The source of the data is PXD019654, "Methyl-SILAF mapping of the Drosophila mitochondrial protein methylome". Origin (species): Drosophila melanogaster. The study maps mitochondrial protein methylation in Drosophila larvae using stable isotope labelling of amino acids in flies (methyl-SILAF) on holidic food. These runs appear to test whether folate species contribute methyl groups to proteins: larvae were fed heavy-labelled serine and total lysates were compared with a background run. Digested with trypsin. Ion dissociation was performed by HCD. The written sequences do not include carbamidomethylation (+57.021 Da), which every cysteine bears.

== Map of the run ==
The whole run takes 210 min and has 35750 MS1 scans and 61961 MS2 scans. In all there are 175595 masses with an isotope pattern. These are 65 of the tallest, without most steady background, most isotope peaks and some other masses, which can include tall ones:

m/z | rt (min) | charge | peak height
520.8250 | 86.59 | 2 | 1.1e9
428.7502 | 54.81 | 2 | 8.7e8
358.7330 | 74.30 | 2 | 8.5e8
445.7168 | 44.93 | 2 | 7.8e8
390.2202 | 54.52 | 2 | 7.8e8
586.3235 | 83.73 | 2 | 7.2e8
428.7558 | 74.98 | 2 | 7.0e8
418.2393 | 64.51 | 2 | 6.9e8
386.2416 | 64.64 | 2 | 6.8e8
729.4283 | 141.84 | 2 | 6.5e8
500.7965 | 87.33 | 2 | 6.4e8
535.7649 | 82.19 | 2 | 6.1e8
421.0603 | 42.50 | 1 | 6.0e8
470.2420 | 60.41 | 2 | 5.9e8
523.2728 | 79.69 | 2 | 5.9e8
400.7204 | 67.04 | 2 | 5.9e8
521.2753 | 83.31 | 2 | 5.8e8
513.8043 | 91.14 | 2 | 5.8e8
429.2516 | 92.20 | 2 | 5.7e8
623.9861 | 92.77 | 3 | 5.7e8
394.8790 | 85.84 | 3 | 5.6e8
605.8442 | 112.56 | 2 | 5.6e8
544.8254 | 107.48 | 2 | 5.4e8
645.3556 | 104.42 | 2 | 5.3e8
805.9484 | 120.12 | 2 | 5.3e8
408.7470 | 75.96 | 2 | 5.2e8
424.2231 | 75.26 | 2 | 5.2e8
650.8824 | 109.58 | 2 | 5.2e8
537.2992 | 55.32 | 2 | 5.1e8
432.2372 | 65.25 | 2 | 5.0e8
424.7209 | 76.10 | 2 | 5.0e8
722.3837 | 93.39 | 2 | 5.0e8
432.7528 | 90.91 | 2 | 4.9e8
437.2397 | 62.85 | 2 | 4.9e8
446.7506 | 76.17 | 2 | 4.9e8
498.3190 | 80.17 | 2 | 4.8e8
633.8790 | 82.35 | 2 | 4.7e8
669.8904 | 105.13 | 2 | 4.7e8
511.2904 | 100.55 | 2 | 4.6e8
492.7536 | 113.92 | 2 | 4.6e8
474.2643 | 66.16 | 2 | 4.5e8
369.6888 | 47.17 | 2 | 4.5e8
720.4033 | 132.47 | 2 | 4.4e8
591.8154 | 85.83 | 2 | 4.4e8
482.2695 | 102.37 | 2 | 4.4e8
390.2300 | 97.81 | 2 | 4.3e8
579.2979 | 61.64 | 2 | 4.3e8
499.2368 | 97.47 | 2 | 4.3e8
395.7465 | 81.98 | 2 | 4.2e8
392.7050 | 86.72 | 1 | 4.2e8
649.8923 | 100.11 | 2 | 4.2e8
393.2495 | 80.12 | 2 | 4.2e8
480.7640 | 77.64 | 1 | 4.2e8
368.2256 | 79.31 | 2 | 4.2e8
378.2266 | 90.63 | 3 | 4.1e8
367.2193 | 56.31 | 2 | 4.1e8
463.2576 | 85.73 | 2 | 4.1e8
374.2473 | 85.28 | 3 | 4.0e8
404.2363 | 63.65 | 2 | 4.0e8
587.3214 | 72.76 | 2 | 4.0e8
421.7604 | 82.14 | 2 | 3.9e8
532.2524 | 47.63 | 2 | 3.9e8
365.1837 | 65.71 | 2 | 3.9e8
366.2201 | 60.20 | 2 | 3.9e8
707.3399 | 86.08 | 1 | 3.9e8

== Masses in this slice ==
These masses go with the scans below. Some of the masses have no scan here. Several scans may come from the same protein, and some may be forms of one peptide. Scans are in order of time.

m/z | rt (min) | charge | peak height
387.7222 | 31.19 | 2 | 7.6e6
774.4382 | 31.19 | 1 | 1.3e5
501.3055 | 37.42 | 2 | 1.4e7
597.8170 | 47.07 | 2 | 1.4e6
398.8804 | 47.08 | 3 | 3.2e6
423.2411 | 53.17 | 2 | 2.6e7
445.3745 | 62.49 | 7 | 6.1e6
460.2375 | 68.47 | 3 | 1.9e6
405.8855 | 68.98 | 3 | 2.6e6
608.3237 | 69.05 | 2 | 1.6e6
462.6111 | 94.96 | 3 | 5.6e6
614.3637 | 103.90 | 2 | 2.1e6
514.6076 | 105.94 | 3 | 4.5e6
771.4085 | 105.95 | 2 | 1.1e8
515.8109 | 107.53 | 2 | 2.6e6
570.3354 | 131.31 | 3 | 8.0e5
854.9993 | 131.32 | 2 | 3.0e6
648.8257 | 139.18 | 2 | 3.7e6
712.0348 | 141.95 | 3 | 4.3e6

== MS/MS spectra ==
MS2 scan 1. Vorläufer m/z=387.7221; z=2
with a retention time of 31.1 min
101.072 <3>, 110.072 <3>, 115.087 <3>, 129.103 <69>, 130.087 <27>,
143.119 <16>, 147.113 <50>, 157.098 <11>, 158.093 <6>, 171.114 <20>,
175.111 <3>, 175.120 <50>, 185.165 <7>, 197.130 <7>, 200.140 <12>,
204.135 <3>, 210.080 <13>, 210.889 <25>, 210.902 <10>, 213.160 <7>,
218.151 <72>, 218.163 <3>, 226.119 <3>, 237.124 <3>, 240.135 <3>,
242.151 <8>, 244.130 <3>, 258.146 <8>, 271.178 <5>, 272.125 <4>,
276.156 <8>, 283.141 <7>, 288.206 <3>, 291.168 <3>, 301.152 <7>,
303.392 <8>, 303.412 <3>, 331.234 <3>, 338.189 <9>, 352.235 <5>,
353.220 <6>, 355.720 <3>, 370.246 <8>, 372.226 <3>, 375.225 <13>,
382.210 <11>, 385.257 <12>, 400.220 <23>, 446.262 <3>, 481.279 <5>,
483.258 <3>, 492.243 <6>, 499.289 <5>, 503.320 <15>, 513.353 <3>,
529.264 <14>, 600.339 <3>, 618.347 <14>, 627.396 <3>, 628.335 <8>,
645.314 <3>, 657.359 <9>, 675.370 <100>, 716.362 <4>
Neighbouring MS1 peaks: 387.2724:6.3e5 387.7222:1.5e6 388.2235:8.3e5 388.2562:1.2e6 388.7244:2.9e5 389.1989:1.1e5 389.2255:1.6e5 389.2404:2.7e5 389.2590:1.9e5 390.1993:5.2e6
Leading candidate: VGDKVEK 0.99
From: Pyruvate carboxylase (Pcb, Q0E9E2)
Explained peaks: 675.370 y6, 129.103 a2, 147.113 y1, 130.087 y1-NH3, 400.220 b4, 503.320 y4, 618.347 y5, 375.225 y3, 382.210 b4-H2O, 157.098 b2, 338.189 y6²⁺, 657.359 y6-H2O, 628.335 b6, 276.156 y2, 258.146 y2-H2O, 301.152 int(GDK), 481.279 b5-H2O, 499.289 b5, 272.125 b3, 244.130 a3, 372.226 a4, 600.339 y5-H2O

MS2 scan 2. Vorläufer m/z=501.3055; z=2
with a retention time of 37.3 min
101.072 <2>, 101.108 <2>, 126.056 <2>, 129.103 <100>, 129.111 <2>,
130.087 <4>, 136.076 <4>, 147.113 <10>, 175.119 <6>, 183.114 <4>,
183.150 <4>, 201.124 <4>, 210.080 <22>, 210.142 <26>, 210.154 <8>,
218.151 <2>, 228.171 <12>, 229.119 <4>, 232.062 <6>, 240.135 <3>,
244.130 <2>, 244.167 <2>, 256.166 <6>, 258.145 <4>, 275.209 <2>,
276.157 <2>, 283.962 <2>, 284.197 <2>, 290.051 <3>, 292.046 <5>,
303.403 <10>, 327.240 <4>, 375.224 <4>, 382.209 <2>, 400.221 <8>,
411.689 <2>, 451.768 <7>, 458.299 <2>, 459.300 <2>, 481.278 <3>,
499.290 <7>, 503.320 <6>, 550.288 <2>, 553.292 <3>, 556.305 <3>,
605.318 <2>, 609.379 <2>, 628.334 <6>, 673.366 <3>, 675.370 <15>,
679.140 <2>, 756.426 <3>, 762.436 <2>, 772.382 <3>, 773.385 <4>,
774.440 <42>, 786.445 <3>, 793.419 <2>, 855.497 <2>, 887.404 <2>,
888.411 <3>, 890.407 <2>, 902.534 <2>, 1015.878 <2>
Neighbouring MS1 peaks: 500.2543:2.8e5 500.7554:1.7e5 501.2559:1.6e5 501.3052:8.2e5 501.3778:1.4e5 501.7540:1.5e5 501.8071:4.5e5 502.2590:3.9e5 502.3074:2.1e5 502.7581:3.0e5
Against scan 1, this peptide measures about 227.17 Da heavier. The peaks in common include scan 1's y1, y2, y3, y4 and y6. Shifted by that mass, divided by the ion's charge: scan 1's b3 to 499.290 (b5 here), b6 to 855.497 (b8 here), y6²⁺ to 451.768 (y8²⁺ here).
Leading candidate: VKVGDKVEK 0.99
From: Pyruvate carboxylase (Pcb, Q0E9E2)
Explained peaks: 129.103 y1-H2O, 774.440 y7, 675.370 y6, 228.171 b2, 147.113 y1, 400.221 int(KVGD), 451.768 y8²⁺, 499.290 b5, 503.320 y4, 130.087 y1-NH3, 258.145 y2-H2O, 327.240 b3, 375.224 y3, 756.426 y7-H2O, 481.278 b5-H2O, 101.108 imm. K, 902.534 y8, 276.157 y2, 609.379 b6-H2O, 855.497 b8

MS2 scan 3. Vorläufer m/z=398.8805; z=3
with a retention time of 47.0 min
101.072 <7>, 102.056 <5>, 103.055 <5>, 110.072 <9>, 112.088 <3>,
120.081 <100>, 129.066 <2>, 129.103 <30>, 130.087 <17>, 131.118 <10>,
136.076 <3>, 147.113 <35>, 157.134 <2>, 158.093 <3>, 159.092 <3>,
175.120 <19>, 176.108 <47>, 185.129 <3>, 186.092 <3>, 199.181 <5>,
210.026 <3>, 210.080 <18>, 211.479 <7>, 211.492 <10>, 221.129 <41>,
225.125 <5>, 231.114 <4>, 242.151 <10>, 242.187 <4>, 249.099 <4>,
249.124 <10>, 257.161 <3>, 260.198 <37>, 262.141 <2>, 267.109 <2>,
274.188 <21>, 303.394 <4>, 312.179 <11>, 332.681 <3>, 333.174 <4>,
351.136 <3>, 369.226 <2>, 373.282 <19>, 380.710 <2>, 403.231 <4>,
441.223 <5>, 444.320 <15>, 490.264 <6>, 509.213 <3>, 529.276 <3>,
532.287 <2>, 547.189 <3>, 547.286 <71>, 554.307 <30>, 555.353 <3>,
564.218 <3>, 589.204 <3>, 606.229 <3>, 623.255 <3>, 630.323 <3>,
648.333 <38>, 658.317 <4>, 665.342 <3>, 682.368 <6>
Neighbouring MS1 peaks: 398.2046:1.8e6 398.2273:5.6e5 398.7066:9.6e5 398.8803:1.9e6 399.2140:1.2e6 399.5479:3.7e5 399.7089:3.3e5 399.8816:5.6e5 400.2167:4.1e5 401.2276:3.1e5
Leading candidate: NQHENQAILK 0.99
From: Large ribosomal subunit protein eL33 (RpL35A, Q9VNB9)
Explained peaks: 260.198 y2, 147.113 y1, 129.103 y1-H2O, 373.282 y3, 130.087 y1-NH3, 444.320 y4, 110.072 imm. H, 101.072 imm. Q, 102.056 imm. E, 242.187 y2-H2O, 555.353 y5-NH3, 606.229 b5-NH3, 623.255 b5, 509.213 b4, 532.287 y9-NH3²⁺

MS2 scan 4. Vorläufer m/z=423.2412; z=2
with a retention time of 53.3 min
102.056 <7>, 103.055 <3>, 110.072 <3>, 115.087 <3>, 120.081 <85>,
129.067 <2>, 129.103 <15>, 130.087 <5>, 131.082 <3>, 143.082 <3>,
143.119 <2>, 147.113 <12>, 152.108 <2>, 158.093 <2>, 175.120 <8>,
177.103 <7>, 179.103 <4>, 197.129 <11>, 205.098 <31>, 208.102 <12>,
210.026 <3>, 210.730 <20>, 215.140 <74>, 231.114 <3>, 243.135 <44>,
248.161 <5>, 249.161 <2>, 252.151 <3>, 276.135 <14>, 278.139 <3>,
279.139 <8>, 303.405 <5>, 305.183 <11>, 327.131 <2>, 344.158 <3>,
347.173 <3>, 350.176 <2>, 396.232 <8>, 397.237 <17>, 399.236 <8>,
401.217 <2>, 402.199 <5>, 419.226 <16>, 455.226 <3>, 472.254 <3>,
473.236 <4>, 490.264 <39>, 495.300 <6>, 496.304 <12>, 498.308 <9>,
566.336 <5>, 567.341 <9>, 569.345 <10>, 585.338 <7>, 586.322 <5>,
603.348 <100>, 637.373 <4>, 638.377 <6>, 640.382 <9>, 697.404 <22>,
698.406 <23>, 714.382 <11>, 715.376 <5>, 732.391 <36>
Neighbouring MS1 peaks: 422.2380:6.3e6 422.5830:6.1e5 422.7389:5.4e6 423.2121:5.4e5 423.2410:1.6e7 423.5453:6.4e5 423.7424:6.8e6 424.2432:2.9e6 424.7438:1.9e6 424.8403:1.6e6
Leading candidate: LEIANGTK 0.99
From: Pyruvate carboxylase (Pcb, Q0E9E2)
Explained peaks: 603.348 y6, 215.140 a2, 243.135 b2, 490.264 y5, 732.391 y7, 419.226 y4, 129.103 y1-H2O, 147.113 y1, 714.382 y7-H2O, 305.183 y3, 102.056 imm. E, 585.338 y6-H2O, 402.199 y4-NH3, 248.161 y2, 586.322 y6-NH3, 130.087 y1-NH3, 473.236 y5-NH3, 344.158 int(ANGT), 472.254 y5-H2O, 401.217 y4-H2O

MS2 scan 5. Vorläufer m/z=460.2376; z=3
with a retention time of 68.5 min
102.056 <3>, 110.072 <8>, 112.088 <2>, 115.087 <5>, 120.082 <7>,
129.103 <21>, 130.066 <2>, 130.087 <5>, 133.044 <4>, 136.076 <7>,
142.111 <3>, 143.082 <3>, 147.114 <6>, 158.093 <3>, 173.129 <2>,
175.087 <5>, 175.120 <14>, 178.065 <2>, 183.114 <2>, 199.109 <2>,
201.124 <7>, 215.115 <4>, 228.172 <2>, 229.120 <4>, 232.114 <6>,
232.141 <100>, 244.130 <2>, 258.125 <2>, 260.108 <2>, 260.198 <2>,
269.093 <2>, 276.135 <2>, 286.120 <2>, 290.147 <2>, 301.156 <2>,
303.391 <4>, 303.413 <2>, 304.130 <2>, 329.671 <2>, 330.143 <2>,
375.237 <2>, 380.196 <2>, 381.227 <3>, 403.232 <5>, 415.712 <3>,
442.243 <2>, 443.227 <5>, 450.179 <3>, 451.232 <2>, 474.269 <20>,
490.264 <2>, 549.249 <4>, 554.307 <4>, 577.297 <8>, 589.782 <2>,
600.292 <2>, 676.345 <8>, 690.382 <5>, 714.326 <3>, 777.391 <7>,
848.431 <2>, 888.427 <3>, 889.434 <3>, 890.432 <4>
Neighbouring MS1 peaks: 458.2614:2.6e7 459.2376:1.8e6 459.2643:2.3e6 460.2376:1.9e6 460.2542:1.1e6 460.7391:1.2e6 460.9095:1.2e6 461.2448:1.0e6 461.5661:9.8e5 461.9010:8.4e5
Leading candidate: TVYNLADAENLR 0.30; RQDFIDGTAEVK 0.10
More than one peptide fits the precursor and some of the fragments.
From: receptor protein-tyrosine kinase (Dmel\CG10702, Q9VJ04), if the peptide is right
Explained peaks for the first candidate: 175.120 y1, 201.124 b2, 136.076 imm. Y, 777.391 b7, 158.093 y1-NH3, 102.056 imm. E, 173.129 a2, 183.114 b2-H2O, 112.088 imm. R-NH3, 451.232 y8²⁺, 589.782 y10²⁺, 442.243 y8-H2O²⁺, 848.431 b8

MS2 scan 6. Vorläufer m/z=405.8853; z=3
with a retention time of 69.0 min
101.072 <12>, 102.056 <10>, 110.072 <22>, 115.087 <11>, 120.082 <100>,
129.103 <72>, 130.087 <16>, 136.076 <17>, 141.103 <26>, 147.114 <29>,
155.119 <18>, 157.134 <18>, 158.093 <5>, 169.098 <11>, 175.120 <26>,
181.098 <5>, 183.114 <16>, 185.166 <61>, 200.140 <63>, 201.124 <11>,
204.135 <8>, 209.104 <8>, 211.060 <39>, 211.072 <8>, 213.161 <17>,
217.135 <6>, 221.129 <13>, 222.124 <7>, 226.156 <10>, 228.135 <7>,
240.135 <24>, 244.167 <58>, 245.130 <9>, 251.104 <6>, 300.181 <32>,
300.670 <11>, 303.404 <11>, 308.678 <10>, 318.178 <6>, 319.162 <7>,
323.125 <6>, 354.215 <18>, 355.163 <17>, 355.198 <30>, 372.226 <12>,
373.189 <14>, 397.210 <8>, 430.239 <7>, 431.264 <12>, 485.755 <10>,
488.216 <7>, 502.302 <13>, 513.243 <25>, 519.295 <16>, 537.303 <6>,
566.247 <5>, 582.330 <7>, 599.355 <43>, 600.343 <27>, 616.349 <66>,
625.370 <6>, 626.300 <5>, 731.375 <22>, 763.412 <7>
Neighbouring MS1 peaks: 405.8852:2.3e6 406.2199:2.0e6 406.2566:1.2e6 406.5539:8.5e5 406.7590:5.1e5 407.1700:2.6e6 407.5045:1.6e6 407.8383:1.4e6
Leading candidate: NIEKDPFQPK 0.99
From: LD36566p (CG1532, Q7K0S8)
Explained peaks: 120.082 imm. F, 129.103 y1-H2O, 616.349 y5, 200.140 a2, 244.167 y2, 355.198 y3-NH3, 147.114 y1, 731.375 y6, 354.215 y3-H2O, 519.295 y4, 130.087 y1-NH3, 373.189 int(PFQ), 101.072 imm. Q, 372.226 y3, 226.156 y2-H2O, 485.755 y8-H2O²⁺, 102.056 imm. E, 308.678 y5²⁺, 228.135 b2, 430.239 y7²⁺, 488.216 int(DPFQ)
Likely also present: VIPALNGK, charge 2, m/z 406.26; its peaks: 204.135 y2, 213.161 b2, 318.178 y3, 431.264 y4, 502.302 y5, 599.355 y6

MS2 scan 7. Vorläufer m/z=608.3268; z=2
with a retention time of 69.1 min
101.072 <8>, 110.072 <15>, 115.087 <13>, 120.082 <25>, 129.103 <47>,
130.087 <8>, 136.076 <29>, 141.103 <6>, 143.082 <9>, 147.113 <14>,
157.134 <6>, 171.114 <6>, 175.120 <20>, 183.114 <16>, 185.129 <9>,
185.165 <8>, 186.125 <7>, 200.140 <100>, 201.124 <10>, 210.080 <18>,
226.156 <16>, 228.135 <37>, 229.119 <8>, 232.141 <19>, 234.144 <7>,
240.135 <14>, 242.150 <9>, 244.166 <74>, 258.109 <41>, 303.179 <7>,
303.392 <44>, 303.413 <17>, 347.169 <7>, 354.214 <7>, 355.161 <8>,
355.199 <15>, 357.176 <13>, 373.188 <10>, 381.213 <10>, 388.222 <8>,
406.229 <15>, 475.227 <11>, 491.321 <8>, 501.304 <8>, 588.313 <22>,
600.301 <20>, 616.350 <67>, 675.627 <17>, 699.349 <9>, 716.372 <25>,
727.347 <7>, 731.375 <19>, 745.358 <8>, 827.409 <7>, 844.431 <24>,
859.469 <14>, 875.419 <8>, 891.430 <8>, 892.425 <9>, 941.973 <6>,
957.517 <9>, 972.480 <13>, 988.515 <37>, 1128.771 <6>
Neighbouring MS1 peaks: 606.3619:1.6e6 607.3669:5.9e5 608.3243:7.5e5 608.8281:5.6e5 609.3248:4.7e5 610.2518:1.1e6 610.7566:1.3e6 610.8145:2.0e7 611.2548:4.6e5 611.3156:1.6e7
The same neutral mass as scan 6, at another charge and at about the same time. The peaks in common include scan 6's b2, y1, y2, y5 and y6.
Leading candidate: NIEKDPFQPK 0.99
From: LD36566p (CG1532, Q7K0S8)
Explained peaks: 200.140 a2, 244.166 y2, 616.350 y5, 129.103 y1-H2O, 988.515 y8, 228.135 b2, 120.082 imm. F, 600.301 b5, 731.375 y6, 226.156 y2-H2O, 355.199 y3-NH3, 147.113 y1, 859.469 y7, 972.480 b8, 357.176 b3, 373.188 int(PFQ), 130.087 y1-NH3, 101.072 imm. Q, 354.214 y3-H2O

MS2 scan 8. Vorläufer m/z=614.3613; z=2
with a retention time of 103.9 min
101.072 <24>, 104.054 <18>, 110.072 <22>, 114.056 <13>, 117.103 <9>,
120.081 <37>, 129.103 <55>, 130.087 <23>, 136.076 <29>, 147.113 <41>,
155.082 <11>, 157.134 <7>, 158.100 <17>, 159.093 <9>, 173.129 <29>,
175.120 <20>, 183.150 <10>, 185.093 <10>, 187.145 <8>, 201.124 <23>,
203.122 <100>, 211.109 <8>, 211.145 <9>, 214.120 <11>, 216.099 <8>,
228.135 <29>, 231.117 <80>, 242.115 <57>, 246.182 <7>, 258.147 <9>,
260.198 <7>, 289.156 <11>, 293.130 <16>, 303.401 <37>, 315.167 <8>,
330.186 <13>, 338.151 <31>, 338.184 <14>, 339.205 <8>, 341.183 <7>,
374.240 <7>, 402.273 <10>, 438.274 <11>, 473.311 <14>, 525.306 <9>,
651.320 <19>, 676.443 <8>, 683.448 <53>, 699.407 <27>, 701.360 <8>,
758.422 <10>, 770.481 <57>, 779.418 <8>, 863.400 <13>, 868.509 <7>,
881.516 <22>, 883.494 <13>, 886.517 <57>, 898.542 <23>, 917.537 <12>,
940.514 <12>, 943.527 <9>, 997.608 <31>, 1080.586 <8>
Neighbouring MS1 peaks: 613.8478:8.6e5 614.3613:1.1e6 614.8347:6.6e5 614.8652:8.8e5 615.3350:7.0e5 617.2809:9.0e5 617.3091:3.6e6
Leading candidate: MVVQSPLAGVVK 0.99
From: Pyruvate carboxylase (Pcb, Q0E9E2)
Explained peaks: 203.122 a2, 231.117 b2, 770.481 y8, 129.103 y1-H2O, 683.448 y7, 147.113 y1, 997.608 y10, 228.135 int(AGV), 101.072 imm. Q, 898.542 y9, 130.087 y1-NH3, 881.516 y9-NH3, 104.054 imm. M, 473.311 y5, 330.186 b3, 438.274 int(PLAGV), 402.273 y4, 315.167 int(VQS), 339.205 int(PLAG), 246.182 y2

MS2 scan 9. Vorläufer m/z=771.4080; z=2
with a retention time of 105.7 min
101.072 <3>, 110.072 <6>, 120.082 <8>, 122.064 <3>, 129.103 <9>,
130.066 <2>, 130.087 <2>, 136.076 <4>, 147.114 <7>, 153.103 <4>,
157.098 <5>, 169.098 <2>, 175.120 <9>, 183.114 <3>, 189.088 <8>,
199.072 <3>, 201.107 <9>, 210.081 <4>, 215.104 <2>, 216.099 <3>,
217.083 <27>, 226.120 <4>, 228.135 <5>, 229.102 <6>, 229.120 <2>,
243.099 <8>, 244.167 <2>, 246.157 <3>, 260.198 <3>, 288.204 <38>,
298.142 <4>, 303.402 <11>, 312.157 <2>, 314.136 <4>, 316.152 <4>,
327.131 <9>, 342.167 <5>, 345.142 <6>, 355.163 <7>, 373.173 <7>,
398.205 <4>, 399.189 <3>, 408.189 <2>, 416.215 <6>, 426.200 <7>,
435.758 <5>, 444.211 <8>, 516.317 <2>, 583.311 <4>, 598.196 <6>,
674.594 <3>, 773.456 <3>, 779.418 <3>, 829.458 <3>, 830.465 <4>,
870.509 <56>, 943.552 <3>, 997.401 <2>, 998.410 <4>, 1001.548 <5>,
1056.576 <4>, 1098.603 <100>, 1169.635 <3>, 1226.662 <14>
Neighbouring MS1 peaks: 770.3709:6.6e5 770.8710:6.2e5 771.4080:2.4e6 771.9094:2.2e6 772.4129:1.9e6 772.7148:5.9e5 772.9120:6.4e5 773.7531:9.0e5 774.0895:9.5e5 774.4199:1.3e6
Leading candidate: SEVGAPMPGTVIDIR 0.99
From: Pyruvate carboxylase (Pcb, Q0E9E2)
Explained peaks: 1098.603 y10, 870.509 y8, 288.204 y2, 217.083 b2, 1226.662 y12, 201.107 int(PM-CO), 175.120 y1, 129.103 int(VG-CO), 189.088 a2, 444.211 b5, 355.163 b4-H2O, 373.173 b4, 426.200 b5-H2O, 229.102 int(PM), 416.215 a5, 228.135 int(VGA), 1001.548 y9, 157.098 int(VG), 435.758 y8²⁺, 298.142 b3-H2O, 316.152 b3, 226.120 int(GAP), 583.311 int(PGTVID), 773.456 y7, 1169.635 y11, 199.072 b2-H2O, 516.317 y4, 229.120 int(EV), 169.098 int(AP)

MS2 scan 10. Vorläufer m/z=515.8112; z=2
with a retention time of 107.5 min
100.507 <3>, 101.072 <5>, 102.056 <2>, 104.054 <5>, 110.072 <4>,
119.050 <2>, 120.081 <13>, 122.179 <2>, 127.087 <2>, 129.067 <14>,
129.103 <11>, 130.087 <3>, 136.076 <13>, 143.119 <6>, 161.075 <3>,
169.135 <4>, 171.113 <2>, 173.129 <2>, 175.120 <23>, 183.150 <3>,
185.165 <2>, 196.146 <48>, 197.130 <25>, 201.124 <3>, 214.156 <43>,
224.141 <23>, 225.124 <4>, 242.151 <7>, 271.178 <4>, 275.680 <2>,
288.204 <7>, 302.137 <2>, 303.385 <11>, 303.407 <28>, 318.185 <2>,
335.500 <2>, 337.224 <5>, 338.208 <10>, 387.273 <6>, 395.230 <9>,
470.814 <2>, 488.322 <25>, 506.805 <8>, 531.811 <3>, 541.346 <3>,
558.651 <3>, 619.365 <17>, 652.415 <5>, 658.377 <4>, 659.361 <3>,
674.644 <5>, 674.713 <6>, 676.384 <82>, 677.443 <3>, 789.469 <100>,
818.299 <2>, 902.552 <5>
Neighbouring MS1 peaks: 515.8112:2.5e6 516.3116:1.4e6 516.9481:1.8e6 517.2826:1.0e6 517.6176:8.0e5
Leading candidate: QILGMTVLR 0.99
From: LD36566p (CG1532, Q7K0S8)
Explained peaks: 789.469 y7, 676.384 y6, 214.156 a2, 488.322 y4, 175.120 y1, 224.141 b2-H2O, 619.365 y5, 338.208 b3-NH3, 506.805 parent-H2O²⁺, 288.204 y2, 242.151 b2, 387.273 y3, 143.119 int(LG-CO), 337.224 b3-H2O, 101.072 a1, 902.552 y8, 104.054 imm. M, 271.178 y2-NH3, 658.377 y6-H2O, 225.124 b2-NH3, 659.361 y6-NH3, 201.124 int(TV), 171.113 int(LG), 173.129 int(TV-CO)

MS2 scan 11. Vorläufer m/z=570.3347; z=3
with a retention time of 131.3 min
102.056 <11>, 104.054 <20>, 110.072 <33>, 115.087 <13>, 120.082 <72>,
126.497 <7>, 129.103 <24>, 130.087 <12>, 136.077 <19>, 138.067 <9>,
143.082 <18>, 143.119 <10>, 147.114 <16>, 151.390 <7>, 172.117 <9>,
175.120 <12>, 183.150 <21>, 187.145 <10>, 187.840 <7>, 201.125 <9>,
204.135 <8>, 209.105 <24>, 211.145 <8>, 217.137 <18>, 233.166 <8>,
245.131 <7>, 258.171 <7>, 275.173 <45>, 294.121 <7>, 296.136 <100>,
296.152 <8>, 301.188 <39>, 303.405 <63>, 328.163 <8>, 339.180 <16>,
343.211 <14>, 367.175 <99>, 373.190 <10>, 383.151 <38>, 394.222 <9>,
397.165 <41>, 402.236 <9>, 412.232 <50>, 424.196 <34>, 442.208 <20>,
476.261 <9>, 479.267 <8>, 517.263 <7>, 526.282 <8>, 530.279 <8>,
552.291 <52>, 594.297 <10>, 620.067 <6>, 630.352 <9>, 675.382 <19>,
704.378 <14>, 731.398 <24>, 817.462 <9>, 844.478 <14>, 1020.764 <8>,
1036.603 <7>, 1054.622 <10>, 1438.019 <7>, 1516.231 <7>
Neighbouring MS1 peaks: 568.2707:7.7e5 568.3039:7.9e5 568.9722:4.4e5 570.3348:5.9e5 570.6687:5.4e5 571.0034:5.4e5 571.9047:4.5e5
Leading candidate: AAGGAILTPLITLDTPGK 0.99
From: LD36566p (CG1532, Q7K0S8)
Explained peaks: 301.188 y3, 129.103 y1-H2O, 731.398 y7, 143.082 b2, 147.114 y1, 844.478 y8, 115.087 a2, 130.087 y1-NH3, 1054.622 y10, 402.236 y4, 630.352 y6, 328.163 b5, 204.135 y2, 1036.603 y10-H2O, 517.263 y5

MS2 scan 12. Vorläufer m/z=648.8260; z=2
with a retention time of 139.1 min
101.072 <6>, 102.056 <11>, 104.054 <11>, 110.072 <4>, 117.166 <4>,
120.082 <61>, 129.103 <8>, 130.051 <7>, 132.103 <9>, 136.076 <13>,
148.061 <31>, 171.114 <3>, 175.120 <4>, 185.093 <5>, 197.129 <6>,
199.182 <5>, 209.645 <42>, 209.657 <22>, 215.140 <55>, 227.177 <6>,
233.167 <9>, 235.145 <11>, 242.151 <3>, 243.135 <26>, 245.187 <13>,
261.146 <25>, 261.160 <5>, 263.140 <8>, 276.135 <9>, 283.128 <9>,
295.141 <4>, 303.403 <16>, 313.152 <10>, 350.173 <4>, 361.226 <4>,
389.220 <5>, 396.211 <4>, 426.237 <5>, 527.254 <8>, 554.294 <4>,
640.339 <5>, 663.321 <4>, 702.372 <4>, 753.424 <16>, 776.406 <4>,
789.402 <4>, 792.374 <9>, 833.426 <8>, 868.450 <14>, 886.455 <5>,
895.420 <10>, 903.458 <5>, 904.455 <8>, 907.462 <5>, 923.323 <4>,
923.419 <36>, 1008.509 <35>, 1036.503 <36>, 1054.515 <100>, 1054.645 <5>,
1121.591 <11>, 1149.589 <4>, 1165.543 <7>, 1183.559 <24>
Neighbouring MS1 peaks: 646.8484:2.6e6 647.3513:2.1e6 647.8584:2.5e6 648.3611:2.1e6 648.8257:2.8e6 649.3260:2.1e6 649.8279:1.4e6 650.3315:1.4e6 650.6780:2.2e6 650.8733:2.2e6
Leading candidate: no peptide assigned

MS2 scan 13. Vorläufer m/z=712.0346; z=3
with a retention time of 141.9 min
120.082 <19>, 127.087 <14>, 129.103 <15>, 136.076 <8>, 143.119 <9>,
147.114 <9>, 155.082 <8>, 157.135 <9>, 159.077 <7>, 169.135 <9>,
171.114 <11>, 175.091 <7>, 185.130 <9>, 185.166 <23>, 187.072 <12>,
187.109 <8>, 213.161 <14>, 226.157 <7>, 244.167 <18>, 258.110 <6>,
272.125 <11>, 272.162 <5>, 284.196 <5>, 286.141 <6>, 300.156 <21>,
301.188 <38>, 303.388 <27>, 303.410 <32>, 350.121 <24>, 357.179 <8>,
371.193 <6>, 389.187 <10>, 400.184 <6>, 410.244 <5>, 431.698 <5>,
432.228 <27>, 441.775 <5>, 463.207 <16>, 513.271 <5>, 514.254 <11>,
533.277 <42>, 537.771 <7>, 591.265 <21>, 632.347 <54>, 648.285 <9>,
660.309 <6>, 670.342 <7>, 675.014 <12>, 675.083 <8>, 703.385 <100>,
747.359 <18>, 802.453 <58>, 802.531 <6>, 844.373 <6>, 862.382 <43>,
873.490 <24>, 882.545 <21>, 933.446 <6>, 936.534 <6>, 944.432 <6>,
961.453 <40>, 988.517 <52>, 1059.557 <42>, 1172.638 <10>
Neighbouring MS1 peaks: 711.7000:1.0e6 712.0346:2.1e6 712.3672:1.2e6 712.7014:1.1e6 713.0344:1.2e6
Leading candidate: unidentified

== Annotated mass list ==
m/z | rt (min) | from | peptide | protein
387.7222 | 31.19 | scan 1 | VGDKVEK | Pcb
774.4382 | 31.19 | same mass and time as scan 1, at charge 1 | VGDKVEK | Pcb
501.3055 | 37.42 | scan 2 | VKVGDKVEK | Pcb
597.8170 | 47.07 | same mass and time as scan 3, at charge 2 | NQHENQAILK | RpL35A
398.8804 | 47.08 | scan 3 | NQHENQAILK | RpL35A
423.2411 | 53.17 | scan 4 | LEIANGTK | Pcb
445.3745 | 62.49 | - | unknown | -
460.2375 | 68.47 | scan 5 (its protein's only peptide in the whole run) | TVYNLADAENLR (only a guess) | receptor protein-tyrosine kinase (Q9VJ04), if the peptide is right (rests on one peptide)
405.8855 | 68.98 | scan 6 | NIEKDPFQPK | LD36566p (Q7K0S8)
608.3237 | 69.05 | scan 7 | NIEKDPFQPK | LD36566p (Q7K0S8)
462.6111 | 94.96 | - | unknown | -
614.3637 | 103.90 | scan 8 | MVVQSPLAGVVK | Pcb
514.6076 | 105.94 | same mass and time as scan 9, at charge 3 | SEVGAPMPGTVIDIR | Pcb
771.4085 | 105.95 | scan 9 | SEVGAPMPGTVIDIR | Pcb
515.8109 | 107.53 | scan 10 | QILGMTVLR | LD36566p (Q7K0S8)
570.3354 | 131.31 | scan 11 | AAGGAILTPLITLDTPGK | LD36566p (Q7K0S8)
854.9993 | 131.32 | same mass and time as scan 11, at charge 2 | AAGGAILTPLITLDTPGK | LD36566p (Q7K0S8)
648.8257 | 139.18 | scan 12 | unknown | -
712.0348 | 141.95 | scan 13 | unknown | -

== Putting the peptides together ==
- Scans 1, 2, 4, 8 and 9: 5 peptides of Pyruvate carboxylase (Pcb, Q0E9E2). These scans cover residues 1129-1152, 1166-1177 and 1179-1186 of its 1197 residues.
- Scans 6, 7, 10 and 11: 3 peptides of LD36566p (CG1532, Q7K0S8). These scans cover residues 32-40, 226-243 and 284-293 of its 293 residues.